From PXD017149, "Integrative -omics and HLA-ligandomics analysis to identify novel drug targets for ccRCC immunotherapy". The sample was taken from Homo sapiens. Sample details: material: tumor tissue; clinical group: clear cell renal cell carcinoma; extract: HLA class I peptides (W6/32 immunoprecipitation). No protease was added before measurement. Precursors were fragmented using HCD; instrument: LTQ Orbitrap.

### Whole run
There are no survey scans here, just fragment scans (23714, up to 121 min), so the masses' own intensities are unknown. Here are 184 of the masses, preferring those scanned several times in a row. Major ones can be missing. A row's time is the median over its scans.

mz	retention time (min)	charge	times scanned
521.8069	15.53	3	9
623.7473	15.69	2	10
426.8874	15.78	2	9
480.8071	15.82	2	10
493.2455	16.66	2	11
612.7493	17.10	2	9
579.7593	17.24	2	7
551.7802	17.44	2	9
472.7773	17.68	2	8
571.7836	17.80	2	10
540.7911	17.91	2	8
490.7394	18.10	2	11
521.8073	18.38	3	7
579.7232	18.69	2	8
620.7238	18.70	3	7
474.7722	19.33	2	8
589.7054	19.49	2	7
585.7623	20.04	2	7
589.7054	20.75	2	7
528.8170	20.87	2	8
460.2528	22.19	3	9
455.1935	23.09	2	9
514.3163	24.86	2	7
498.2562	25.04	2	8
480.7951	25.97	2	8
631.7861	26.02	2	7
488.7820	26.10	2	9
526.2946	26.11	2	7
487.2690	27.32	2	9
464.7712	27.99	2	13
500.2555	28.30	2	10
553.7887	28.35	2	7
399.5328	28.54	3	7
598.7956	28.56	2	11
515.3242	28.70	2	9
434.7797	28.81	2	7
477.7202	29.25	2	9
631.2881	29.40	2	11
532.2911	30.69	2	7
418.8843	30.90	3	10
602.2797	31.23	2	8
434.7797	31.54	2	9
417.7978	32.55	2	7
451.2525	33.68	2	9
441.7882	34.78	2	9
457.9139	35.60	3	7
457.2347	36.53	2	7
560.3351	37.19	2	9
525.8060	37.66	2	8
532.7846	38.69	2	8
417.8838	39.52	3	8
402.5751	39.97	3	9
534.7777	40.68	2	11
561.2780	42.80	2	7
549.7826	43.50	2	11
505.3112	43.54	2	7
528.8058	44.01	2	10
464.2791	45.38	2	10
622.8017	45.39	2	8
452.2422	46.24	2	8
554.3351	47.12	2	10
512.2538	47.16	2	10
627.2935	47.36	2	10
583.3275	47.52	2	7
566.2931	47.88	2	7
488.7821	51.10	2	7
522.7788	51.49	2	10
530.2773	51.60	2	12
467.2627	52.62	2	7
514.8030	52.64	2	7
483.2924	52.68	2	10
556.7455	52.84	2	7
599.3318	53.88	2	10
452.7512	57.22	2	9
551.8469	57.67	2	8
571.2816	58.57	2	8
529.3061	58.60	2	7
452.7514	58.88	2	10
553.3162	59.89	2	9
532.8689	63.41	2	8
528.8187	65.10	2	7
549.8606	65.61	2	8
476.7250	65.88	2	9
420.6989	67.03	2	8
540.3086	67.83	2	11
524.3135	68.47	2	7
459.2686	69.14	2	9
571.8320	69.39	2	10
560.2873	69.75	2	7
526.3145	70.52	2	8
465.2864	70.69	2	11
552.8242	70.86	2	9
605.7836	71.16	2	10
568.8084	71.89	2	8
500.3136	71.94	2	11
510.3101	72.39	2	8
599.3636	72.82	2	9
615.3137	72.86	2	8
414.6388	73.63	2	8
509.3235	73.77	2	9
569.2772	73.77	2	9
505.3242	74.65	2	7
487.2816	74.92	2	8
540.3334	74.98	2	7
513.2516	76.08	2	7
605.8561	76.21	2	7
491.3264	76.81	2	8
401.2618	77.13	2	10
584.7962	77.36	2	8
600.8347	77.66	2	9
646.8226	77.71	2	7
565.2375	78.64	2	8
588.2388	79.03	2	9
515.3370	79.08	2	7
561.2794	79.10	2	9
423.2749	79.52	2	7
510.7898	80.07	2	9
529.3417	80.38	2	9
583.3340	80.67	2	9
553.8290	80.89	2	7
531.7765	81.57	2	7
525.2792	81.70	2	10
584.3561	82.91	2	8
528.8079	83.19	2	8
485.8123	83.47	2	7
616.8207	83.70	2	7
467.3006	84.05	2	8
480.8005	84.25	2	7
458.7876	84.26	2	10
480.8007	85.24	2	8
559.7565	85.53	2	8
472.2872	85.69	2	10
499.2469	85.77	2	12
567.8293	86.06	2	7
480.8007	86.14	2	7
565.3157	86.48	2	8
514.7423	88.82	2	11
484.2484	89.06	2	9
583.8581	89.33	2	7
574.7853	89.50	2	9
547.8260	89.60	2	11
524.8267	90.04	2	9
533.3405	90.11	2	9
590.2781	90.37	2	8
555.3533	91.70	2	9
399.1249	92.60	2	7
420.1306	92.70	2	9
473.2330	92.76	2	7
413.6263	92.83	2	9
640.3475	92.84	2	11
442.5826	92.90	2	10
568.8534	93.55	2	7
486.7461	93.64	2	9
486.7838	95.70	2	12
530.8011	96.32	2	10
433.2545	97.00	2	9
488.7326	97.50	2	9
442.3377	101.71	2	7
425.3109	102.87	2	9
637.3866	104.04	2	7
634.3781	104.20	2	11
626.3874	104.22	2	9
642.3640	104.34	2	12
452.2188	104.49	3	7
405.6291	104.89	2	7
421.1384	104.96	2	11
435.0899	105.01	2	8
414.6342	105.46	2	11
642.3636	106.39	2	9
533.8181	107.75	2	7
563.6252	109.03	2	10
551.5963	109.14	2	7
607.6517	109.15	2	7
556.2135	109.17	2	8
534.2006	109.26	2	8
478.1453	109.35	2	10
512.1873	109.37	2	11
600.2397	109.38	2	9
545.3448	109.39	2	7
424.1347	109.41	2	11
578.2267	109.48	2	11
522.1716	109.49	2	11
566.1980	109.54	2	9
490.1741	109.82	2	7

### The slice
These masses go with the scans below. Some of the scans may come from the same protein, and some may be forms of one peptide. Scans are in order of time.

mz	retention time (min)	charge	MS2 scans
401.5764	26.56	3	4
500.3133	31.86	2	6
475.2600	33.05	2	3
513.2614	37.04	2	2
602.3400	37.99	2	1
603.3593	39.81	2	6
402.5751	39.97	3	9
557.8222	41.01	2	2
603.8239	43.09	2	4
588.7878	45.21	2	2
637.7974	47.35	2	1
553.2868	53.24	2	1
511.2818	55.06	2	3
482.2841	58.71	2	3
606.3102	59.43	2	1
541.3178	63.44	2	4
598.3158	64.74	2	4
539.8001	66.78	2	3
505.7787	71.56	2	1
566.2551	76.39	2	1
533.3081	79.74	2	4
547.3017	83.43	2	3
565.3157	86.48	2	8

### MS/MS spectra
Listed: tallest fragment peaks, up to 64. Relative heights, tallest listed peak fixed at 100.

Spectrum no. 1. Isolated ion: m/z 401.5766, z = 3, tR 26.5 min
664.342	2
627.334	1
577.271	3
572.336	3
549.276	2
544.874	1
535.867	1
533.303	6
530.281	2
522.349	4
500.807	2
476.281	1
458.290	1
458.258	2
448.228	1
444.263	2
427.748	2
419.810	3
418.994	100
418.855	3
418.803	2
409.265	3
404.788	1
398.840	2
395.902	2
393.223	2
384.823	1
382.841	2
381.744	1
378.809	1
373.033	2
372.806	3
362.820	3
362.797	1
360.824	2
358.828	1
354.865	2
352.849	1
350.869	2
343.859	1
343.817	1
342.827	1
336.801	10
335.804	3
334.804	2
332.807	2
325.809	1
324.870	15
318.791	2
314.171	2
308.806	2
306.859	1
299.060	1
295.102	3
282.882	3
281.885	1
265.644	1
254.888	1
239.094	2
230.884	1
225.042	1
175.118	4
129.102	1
Putative peptide: RRILMGSTLR
ID confidence: 0.90
Explained peaks:
mz,ion
175.118,y1
395.902,precursor-NH3+++
409.265,b3-NH3
458.258,b8++
476.281,y4
522.349,b4-NH3
533.303,y5
664.342,y6
Likely co-fragmented peptide: GRFSEPHARF/3 at m/z 401.87, with y3 393.223, b4 448.228, y4 530.281, b5 577.271, y5 627.334

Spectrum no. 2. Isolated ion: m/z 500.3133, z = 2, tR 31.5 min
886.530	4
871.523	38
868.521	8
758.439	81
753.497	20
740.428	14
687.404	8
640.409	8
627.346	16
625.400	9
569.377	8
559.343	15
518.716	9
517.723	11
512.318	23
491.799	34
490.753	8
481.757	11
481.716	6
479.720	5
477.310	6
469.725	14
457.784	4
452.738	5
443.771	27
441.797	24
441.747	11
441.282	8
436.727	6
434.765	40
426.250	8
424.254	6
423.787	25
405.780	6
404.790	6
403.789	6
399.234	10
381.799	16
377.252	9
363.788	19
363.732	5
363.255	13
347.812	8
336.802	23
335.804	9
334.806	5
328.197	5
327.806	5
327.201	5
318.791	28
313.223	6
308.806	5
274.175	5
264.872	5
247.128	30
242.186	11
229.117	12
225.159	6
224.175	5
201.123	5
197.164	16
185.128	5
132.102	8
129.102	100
Putative peptide: KIAQKALDL
ID confidence: 0.99
Explained peaks:
mz,ion
132.102,y1
185.128,internal IA
224.175,b2-H2O
225.159,b2-NH3
229.117,y2-H2O
242.186,b2
247.128,y2
313.223,b3
328.197,internal AQK
377.252,b7++
399.234,internal AQKA
424.254,b4-NH3
426.250,b8-NH3++
434.765,b8++
441.282,b4
491.799,precursor-NH3++
559.343,y5
569.377,b5
640.409,b6
687.404,y6
740.428,y7-H2O
753.497,b7
758.439,y7
868.521,b8
871.523,y8

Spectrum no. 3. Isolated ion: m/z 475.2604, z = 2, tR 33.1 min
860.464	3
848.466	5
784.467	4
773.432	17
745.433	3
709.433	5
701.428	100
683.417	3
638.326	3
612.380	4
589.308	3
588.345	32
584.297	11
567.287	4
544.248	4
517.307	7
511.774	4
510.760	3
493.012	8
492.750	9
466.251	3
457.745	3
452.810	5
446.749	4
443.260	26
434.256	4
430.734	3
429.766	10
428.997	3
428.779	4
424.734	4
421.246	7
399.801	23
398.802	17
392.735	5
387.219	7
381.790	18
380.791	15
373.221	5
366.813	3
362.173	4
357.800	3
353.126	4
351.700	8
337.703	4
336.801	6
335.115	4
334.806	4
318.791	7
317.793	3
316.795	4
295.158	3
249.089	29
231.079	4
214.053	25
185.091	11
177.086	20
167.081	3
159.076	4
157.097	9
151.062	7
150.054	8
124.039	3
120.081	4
Putative peptide: TM(ox)LARLASA
ID confidence: 0.99
Explained peaks:
mz,ion
159.076,y2-H2O
177.086,y2
185.091,b2-CH4SO
231.079,b2-H2O
249.089,b2
295.158,b5++
351.700,b6++
362.173,b3
387.219,b7++
392.735,y8-CH4SO++
424.734,y8++
430.734,b8++
443.260,precursor-CH4SO++
466.251,precursor-H2O++
517.307,y5
588.345,y6
589.308,b5
683.417,y7-H2O
701.428,y7
709.433,b7-CH4SO
745.433,a7
773.432,b7
784.467,y8-CH4SO
848.466,y8
860.464,b8

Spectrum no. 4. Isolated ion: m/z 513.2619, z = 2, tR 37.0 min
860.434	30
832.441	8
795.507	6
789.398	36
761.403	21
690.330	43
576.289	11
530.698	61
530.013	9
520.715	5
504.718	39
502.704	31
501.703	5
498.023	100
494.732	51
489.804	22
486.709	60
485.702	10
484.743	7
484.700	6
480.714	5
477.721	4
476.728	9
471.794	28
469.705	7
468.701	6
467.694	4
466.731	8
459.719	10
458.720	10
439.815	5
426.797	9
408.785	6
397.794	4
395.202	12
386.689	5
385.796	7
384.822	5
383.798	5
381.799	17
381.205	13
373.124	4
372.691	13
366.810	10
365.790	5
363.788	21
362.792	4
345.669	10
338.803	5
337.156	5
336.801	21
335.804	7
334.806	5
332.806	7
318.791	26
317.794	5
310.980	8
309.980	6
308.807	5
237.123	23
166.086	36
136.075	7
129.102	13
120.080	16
Putative peptide: GRYAQNVAF
ID confidence: 0.99
Explained peaks:
mz,ion
120.080,Imm-F
136.075,Imm-Y
166.086,y1
237.123,y2
337.156,b6-NH3++
345.669,b6++
386.689,b7-NH3++
395.202,b7++
576.289,b5
690.330,b6
761.403,a7
789.398,b7
832.441,a8
860.434,b8

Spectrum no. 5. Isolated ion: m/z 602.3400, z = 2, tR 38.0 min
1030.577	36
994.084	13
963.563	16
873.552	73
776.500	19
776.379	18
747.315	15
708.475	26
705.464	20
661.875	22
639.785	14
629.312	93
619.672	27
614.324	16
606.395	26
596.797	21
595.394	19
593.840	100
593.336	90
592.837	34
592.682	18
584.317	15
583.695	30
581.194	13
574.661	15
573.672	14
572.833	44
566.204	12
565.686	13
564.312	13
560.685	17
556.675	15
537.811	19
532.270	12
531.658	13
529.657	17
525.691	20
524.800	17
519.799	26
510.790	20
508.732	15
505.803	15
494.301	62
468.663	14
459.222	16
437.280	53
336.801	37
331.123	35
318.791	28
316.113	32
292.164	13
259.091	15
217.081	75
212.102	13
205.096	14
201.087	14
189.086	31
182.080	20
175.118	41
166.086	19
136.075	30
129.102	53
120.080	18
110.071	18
Putative peptide: SENPAVAKKLF
ID confidence: 0.99
Explained peaks:
mz,ion
120.080,Imm-F
166.086,y1
189.086,a2
217.081,b2
331.123,b3
437.280,y8++
494.301,y9++
510.790,b10-H2O++
519.799,b10++
593.336,precursor-H2O++
593.840,precursor-H2O++ 13C
595.394,internal PAVAKK
606.395,y5
705.464,y6
776.500,y7
873.552,y8

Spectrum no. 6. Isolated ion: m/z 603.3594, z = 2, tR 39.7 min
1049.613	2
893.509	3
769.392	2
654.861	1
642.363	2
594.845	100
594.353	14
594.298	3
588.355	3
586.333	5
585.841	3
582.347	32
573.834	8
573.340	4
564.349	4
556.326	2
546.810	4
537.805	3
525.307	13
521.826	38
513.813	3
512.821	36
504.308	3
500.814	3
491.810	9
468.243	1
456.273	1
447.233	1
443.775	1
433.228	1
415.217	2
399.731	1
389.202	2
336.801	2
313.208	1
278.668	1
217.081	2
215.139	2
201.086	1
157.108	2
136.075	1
Putative peptide: RRLSELLRY
ID confidence: 0.98
Explained peaks:
mz,ion
136.075,Imm-Y
217.081,internal SE
313.208,b2
504.308,b8-NH3++
512.821,b8++
525.307,y8++
564.349,y4
594.353,precursor-H2O++
594.845,precursor-NH3++
642.363,b5
893.509,y7
1049.613,y8

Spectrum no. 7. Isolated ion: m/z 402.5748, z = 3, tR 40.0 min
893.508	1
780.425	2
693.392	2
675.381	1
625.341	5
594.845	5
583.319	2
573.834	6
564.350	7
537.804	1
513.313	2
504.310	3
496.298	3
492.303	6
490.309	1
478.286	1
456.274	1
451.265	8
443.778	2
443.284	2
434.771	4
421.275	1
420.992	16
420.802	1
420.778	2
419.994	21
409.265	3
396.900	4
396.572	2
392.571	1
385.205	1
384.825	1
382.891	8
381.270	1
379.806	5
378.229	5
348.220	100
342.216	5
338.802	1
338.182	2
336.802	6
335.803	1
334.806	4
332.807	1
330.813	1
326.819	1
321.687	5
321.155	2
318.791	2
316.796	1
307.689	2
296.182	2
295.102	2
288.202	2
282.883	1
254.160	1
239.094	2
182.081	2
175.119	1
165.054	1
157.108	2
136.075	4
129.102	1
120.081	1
Putative peptide: RRLSELLRY
ID confidence: 0.99
Explained peaks:
mz,ion
136.075,Imm-Y
157.108,b2++
182.081,y1
296.182,b2-NH3
321.155,y2-NH3
321.687,b5++
338.182,y2
378.229,b6++
396.572,precursor-H2O+++
396.900,precursor-NH3+++
409.265,b3-NH3
434.771,b7++
451.265,y3
496.298,b4-NH3
504.310,b8-NH3++
564.350,y4
625.341,b5-NH3
675.381,y5-H2O
693.392,y5
780.425,y6
893.508,y7

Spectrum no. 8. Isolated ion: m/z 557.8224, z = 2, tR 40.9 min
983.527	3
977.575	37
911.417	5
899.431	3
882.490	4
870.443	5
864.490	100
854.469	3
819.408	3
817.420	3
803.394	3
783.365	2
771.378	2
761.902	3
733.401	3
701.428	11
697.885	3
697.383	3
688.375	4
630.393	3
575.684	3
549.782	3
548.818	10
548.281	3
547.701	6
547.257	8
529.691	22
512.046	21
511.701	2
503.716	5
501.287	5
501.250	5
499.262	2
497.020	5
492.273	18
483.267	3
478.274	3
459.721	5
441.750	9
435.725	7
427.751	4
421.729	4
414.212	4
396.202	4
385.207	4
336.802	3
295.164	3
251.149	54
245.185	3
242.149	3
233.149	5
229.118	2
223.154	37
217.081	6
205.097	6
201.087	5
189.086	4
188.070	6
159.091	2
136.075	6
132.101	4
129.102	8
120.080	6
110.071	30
Putative peptide: HLYARQLTL
ID confidence: 0.99
Explained peaks:
mz,ion
110.071,Imm-H
132.101,y1
136.075,Imm-Y
223.154,a2
233.149,y2
242.149,internal QL
251.149,b2
385.207,b6++
396.202,b3-H2O
414.212,b3
441.750,b7++
483.267,b8-H2O++
492.273,b8++
548.818,precursor-H2O++
630.393,y5
701.428,y6
864.490,y7
882.490,b7
977.575,y8

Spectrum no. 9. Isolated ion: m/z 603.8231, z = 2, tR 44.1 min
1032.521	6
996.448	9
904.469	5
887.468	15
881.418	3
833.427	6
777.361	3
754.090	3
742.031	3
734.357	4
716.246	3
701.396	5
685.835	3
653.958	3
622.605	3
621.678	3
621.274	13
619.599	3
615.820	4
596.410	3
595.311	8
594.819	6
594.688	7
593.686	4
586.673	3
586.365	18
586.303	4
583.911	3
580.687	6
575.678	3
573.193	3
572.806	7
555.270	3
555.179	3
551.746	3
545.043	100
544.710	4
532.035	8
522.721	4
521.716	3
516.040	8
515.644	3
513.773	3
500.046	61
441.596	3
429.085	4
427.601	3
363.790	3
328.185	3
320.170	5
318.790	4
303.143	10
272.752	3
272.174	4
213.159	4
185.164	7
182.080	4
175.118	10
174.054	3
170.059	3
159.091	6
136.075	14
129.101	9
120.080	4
Putative peptide: YRWDIVAQR
ID confidence: 0.99
Explained peaks:
mz,ion
136.075,Imm-Y
159.091,Imm-W
175.118,y1
303.143,b2-NH3
320.170,b2
328.185,internal DIV
513.773,y8-NH3++
586.365,y5
594.819,precursor-H2O++
595.311,precursor-NH3++
621.274,b4
701.396,y6
734.357,b5
833.427,b6
887.468,y7
904.469,b7
1032.521,b8

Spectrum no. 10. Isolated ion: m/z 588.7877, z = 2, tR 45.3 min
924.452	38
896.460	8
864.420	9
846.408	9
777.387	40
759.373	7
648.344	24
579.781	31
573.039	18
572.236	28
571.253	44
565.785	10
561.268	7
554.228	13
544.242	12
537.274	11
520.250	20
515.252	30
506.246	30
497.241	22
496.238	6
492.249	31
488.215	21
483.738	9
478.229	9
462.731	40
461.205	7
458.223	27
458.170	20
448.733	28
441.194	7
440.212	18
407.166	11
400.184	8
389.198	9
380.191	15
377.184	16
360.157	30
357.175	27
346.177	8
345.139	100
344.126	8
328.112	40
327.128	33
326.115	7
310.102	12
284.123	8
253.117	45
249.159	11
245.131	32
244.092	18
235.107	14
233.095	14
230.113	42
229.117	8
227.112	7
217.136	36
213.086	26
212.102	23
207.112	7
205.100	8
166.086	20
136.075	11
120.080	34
Putative peptide: SRFEKEFSF
ID confidence: 0.99
Explained peaks:
mz,ion
120.080,Imm-F
166.086,y1
227.112,b2-NH3
235.107,y2-H2O
253.117,y2
380.191,b6-H2O++
389.198,b6++
400.184,y3
462.731,b7++
497.241,b8-H2O++
506.246,b8++
520.250,b4
579.781,precursor-H2O++
648.344,b5
759.373,b6-H2O
777.387,b6
896.460,a7
924.452,b7

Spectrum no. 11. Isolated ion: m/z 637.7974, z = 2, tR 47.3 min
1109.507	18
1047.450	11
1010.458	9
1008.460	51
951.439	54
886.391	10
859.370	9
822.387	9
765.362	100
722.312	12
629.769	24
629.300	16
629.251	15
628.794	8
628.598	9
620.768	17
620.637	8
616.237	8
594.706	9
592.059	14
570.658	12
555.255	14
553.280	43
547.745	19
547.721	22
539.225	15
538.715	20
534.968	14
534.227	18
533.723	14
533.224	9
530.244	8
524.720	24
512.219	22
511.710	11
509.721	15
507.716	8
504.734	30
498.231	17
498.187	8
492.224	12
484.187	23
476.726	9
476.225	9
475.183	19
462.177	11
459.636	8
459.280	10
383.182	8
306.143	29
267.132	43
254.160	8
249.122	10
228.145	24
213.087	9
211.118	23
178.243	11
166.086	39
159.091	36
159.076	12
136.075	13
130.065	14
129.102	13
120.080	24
Putative peptide: ARPNNPDWGTF
ID confidence: 0.99
Explained peaks:
mz,ion
120.080,Imm-F
159.076,internal GT
159.091,Imm-W
166.086,y1
211.118,b2-NH3
213.087,internal PD
228.145,b2
249.122,y2-H2O
254.160,internal RP
267.132,y2
306.143,y3-H2O
383.182,b7++
476.225,b8++
476.726,b8++ 13C
492.224,y4-H2O
504.734,b9++
553.280,b5
555.255,b10++
628.794,precursor-H2O++
722.312,y6
765.362,b7
951.439,b8
1008.460,b9
1047.450,y9
1109.507,b10

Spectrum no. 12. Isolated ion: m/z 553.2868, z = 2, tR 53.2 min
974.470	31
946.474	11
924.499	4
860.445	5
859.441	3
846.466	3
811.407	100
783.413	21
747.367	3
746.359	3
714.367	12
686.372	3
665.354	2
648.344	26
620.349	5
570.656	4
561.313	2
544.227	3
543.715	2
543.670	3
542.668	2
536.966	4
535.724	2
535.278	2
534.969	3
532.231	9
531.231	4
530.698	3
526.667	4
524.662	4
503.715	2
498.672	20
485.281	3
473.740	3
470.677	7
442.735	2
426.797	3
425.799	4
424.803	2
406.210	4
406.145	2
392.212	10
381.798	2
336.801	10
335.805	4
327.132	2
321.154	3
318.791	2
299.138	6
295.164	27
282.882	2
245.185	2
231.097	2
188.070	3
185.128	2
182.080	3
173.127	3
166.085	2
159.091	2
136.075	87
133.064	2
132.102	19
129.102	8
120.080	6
Putative peptide: GRIASYYYL
ID confidence: 0.95
Explained peaks:
mz,ion
132.102,y1
136.075,Imm-Y
185.128,internal IA
295.164,y2
299.138,internal YY-CO
327.132,internal YY
406.210,b7++
485.281,b5
620.349,a6
648.344,b6
783.413,a7
811.407,b7
946.474,a8
974.470,b8

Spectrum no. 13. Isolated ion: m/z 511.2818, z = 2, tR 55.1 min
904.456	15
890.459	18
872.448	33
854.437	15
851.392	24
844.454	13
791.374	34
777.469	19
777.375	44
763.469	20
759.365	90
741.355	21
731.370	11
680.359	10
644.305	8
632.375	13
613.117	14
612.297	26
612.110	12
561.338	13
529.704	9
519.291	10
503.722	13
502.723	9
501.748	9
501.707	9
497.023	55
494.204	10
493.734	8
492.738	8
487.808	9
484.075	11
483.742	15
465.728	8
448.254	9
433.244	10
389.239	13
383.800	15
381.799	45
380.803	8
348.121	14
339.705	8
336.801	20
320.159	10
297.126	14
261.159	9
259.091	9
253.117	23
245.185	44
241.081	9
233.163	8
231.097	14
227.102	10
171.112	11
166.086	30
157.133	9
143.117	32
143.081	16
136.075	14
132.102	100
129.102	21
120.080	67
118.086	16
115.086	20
Putative peptide: EEAKTAFLL
ID confidence: 0.65
Explained peaks:
mz,ion
120.080,Imm-F
132.102,y1
231.097,a2
241.081,b2-H2O
245.185,y2
259.091,b2
320.159,internal TAF
433.244,internal TAFL
448.254,internal KTAF
612.297,b6-H2O
759.365,b7-H2O
763.469,y7
777.375,b7
872.448,b8-H2O
890.459,b8

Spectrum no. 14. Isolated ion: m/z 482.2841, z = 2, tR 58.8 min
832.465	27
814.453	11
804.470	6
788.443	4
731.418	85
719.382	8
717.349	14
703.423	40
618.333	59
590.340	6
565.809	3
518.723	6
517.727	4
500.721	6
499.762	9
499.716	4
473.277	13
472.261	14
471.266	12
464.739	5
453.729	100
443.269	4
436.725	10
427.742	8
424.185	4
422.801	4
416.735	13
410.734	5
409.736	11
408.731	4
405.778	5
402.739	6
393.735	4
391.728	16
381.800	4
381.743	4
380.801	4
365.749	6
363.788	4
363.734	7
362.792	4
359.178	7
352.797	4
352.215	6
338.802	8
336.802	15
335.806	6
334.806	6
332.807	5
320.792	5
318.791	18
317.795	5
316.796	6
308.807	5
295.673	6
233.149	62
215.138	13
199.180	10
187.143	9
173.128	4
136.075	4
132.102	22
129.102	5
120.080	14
Putative peptide: GRTGVFITL
ID confidence: 0.98
Explained peaks:
mz,ion
120.080,Imm-F
132.102,y1
215.138,y2-H2O
233.149,y2
416.735,b8++
443.269,a5
471.266,b5
473.277,precursor-H2O++
590.340,a6
618.333,b6
703.423,a7
731.418,b7
804.470,a8
814.453,b8-H2O
832.465,b8

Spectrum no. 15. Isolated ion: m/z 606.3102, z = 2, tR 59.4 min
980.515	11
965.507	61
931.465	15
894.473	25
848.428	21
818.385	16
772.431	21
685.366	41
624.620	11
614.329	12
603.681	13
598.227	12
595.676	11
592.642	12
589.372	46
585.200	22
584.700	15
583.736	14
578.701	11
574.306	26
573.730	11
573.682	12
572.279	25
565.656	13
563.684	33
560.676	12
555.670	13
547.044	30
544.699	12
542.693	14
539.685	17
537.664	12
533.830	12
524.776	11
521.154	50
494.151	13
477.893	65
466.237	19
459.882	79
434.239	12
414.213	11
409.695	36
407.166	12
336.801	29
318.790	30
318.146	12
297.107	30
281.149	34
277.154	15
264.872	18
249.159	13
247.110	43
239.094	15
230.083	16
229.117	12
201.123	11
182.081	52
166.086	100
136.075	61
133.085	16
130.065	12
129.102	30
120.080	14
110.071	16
Putative peptide: VM(ox)ASLYHIYV
ID confidence: 0.90
Explained peaks:
mz,ion
110.071,Imm-H
136.075,Imm-Y
247.110,b2
281.149,y2
318.146,b3
409.695,b7++
414.213,internal LYH
466.237,b8++
574.306,precursor-CH4SO++
818.385,b7
894.473,y7
931.465,b8
965.507,y8

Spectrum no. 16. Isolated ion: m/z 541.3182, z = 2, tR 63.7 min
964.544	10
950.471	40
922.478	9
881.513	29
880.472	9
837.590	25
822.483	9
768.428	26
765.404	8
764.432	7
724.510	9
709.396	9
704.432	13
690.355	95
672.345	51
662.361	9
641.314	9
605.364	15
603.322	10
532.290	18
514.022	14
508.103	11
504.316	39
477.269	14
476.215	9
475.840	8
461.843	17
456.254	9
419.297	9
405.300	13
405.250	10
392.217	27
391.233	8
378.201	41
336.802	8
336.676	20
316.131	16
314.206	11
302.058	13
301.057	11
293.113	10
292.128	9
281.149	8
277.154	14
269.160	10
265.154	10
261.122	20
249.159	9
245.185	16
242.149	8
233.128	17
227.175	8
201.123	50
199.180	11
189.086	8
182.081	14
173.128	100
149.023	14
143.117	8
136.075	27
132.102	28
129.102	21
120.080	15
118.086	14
Putative peptide: SLLYKVPYV
ID confidence: 0.99
Explained peaks:
mz,ion
118.086,y1
136.075,Imm-Y
173.128,a2
201.123,b2
281.149,y2
314.206,b3
378.201,y3
391.233,internal YKV
405.250,internal LYK
477.269,b4
504.316,internal LYKV
605.364,b5
704.432,b6
768.428,y6
881.513,y7
964.544,b8

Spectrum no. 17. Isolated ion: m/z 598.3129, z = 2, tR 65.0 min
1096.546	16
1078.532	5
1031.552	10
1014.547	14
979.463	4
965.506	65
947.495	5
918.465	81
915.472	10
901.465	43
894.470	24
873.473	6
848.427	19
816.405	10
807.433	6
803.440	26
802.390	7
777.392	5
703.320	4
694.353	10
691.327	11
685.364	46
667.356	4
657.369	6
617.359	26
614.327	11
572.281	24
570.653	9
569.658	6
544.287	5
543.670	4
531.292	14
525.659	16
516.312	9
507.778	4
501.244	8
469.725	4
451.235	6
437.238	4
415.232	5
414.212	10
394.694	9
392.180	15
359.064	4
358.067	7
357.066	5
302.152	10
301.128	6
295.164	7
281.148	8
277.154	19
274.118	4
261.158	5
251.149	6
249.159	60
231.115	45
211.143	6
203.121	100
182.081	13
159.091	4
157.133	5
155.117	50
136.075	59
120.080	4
Compared with scan 15, the neutral mass is about 15.99 Da lighter. Shared peaks include scan 15's y2, y7 and y8. Shifted by that mass: that scan's b2 to 231.115, b3 to 302.152, b7 to 802.390, b8 to 915.472.
Putative peptide: VMASLYHIYV
ID confidence: 0.99
Explained peaks:
mz,ion
136.075,Imm-Y
203.121,a2
231.115,b2
281.148,y2
302.152,b3
414.212,internal LYH
501.244,internal SLYH
531.292,y4
694.353,y5
802.390,b7
807.433,y6
894.470,y7
915.472,b8
947.495,y8-H2O
965.506,y8
1078.532,b9
1096.546,y9

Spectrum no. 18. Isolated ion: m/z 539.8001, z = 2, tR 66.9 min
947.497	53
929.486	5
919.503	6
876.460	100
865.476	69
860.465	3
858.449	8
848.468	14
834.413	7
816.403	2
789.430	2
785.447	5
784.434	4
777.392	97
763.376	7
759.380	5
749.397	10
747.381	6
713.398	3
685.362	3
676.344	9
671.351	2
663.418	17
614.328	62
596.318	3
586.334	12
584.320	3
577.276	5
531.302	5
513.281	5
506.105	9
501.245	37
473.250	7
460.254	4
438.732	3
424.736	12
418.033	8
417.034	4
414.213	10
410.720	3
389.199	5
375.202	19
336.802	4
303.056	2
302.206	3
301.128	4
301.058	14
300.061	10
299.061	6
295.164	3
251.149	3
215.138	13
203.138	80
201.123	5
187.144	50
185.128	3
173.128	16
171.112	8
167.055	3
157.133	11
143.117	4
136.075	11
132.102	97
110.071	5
Putative peptide: SLYHIYVAL
ID confidence: 0.99
Explained peaks:
mz,ion
110.071,Imm-H
132.102,y1
136.075,Imm-Y
143.117,internal VA-CO
171.112,internal VA
173.128,a2
185.128,y2-H2O
201.123,b2
203.138,y2
251.149,internal HI
301.128,internal YH
302.206,y3
389.199,b6++
414.213,internal LYH
438.732,b7++
473.250,a4
501.245,b4
513.281,internal HIYV
577.276,internal YHIY
586.334,a5
596.318,b5-H2O
614.328,b5
749.397,a6
759.380,b6-H2O
777.392,b6
848.468,a7
858.449,b7-H2O
876.460,b7
919.503,a8
929.486,b8-H2O
947.497,b8

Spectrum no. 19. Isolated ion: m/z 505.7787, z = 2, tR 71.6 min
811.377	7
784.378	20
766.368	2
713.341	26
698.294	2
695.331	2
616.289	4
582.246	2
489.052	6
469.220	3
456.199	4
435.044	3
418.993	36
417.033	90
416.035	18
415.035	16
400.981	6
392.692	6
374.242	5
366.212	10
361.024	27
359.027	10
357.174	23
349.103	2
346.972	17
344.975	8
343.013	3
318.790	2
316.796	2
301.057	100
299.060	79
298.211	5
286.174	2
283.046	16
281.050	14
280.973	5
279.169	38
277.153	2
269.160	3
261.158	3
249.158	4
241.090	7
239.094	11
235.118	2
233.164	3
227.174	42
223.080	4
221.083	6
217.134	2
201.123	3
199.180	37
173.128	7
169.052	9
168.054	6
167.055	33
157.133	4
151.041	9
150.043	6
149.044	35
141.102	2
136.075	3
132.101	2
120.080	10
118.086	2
Putative peptide: LLAPFCPHL
ID confidence: 0.99
Explained peaks:
mz,ion
120.080,Imm-F
132.101,y1
199.180,a2
227.174,b2
269.160,y2
298.211,b3
357.174,y6++
366.212,y3
392.692,y7++
469.220,y4
582.246,internal PFCPH
616.289,y5
713.341,y6
784.378,y7

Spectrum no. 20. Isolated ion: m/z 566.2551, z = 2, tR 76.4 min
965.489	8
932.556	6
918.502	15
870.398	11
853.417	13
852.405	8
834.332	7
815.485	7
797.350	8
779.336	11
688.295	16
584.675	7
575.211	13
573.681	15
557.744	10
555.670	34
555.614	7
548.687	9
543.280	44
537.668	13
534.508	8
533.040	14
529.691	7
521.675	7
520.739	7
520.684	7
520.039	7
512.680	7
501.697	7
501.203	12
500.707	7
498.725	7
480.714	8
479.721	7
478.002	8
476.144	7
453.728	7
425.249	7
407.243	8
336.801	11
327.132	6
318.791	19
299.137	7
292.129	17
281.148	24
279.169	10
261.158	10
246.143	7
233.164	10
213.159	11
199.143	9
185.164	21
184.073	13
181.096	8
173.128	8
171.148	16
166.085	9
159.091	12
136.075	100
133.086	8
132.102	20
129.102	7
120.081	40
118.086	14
Putative peptide: NMDDVIYYV
ID confidence: 0.99
Explained peaks:
mz,ion
118.086,y1
136.075,Imm-Y
281.148,y2
476.144,b4
557.744,precursor-NH3++
575.211,b5
688.295,b6
834.332,b7-NH3

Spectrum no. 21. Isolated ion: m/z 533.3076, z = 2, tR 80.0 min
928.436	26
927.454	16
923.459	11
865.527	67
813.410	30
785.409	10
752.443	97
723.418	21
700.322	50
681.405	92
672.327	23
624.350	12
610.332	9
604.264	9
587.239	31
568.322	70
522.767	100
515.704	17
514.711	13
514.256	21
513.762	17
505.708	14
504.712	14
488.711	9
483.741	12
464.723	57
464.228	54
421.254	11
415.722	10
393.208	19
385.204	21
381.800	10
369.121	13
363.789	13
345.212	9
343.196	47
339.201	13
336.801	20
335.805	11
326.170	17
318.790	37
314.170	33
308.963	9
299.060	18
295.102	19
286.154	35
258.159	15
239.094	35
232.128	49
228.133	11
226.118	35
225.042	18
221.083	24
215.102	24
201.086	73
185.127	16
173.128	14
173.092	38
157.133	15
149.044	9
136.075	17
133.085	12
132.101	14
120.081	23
Putative peptide: AELAIFRVF
ID confidence: 0.99
Explained peaks:
mz,ion
120.081,Imm-F
173.092,a2
201.086,b2
314.170,b3
385.204,b4
421.254,y3
568.322,y4
681.405,y5
752.443,y6
865.527,y7

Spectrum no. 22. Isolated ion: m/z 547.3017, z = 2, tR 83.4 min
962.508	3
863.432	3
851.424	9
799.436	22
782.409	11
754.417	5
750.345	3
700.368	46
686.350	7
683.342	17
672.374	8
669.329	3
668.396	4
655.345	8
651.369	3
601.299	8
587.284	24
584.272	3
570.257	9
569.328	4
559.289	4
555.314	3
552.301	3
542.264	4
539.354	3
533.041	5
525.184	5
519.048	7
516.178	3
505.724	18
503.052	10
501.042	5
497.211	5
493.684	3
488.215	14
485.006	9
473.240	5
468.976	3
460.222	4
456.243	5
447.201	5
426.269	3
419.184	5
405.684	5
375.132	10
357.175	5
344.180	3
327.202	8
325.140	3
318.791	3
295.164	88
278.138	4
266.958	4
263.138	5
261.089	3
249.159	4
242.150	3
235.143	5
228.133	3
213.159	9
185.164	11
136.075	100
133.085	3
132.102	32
Putative peptide: VLMENIVYL
ID confidence: 0.99
Explained peaks:
mz,ion
132.102,y1
136.075,Imm-Y
185.164,a2
213.159,b2
228.133,internal NI
235.143,internal VY-CO
261.089,internal ME
263.138,internal VY
295.164,y2
327.202,internal NIV
357.175,internal ENI
375.132,internal MEN
456.243,internal ENIV
473.240,b4
488.215,internal LMEN
559.289,a5
570.257,b5-NH3
587.284,b5
672.374,a6
683.342,b6-NH3
700.368,b6
782.409,b7-NH3
799.436,b7
863.432,y7-H2O

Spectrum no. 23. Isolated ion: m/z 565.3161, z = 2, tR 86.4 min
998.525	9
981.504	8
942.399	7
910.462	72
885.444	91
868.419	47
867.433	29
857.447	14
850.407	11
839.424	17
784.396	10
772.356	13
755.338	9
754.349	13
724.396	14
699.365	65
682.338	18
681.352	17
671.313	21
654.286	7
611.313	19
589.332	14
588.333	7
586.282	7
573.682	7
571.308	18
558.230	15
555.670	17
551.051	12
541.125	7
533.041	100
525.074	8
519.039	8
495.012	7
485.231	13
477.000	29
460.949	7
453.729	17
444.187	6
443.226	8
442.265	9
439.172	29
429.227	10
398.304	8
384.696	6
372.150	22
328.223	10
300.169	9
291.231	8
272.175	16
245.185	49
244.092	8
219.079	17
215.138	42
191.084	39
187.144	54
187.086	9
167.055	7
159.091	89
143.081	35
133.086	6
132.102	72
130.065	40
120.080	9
Putative peptide: TLINEQWLL
ID confidence: 0.99
Explained peaks:
mz,ion
132.102,y1
159.091,Imm-W
187.144,a2
215.138,b2
244.092,internal NE
245.185,y2
272.175,internal WL-CO
300.169,internal WL
328.223,b3
372.150,internal NEQ
442.265,b4
444.187,internal EQW
485.231,internal INEQ
558.230,internal NEQW
571.308,b5
681.352,b6-H2O
682.338,b6-NH3
699.365,b6
784.396,y6-H2O
857.447,a7
867.433,b7-H2O
868.419,b7-NH3
885.444,b7
981.504,b8-NH3
998.525,b8

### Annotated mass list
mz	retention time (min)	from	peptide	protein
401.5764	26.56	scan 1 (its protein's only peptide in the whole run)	RRILMGSTLR	PRKAR1B (or a close relative) (rests on one peptide)
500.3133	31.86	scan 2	KIAQKALDL	HMOX1
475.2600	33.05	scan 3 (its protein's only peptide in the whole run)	TM(ox)LARLASA	CSPG4 (rests on one peptide)
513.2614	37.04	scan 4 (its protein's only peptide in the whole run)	GRYAQNVAF	ZNF32 (rests on one peptide)
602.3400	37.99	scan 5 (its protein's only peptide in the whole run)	SENPAVAKKLF	GPRASP2 (rests on one peptide)
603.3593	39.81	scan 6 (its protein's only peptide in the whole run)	RRLSELLRY	HSP90AB1 (rests on one peptide)
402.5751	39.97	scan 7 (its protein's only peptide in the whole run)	RRLSELLRY	HSP90AB1 (rests on one peptide)
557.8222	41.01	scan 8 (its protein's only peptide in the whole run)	HLYARQLTL	NUDT16L1 (rests on one peptide)
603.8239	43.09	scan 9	YRWDIVAQR	OASL
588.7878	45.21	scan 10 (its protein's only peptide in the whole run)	SRFEKEFSF	PCNT (rests on one peptide)
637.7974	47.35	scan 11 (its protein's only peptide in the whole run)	ARPNNPDWGTF	FGA (rests on one peptide)
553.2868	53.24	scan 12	GRIASYYYL	ASCC3
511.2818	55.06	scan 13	EEAKTAFLL (uncertain)	HMOX1, if the peptide is right
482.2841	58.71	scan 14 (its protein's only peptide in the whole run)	GRTGVFITL	PTPRS (or a close relative) (rests on one peptide)
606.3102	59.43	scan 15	VM(ox)ASLYHIYV	HMOX1
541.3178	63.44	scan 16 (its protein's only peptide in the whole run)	SLLYKVPYV	APLP2 (rests on one peptide)
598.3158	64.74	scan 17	VMASLYHIYV	HMOX1
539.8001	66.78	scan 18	SLYHIYVAL	HMOX1
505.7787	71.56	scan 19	LLAPFCPHL	LARS1
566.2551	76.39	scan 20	NMDDVIYYV	RNF145
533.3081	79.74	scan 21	AELAIFRVF	ASCC3
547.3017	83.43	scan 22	VLMENIVYL	LARS1
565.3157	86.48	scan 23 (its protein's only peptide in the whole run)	TLINEQWLL	HP (or a close relative) (rests on one peptide)

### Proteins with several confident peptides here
- Scans 2, 15, 17 and 18: 3 peptides of Heme oxygenase 1 (HMOX1, P09601). These scans cover residues 50-61 and 149-157 of its 288 residues. Scan 13 may belong here too.
- Scans 12 and 21: 2 peptides of Activating signal cointegrator 1 complex subunit 3 (ASCC3, Q8N3C0). These scans cover residues 1359-1367 and 1816-1824 of its 2202 residues.
- Scans 19 and 22: 2 peptides of Leucine--tRNA ligase, cytoplasmic (LARS1, Q9P2J5). These scans cover residues 858-866 and 1019-1027 of its 1176 residues.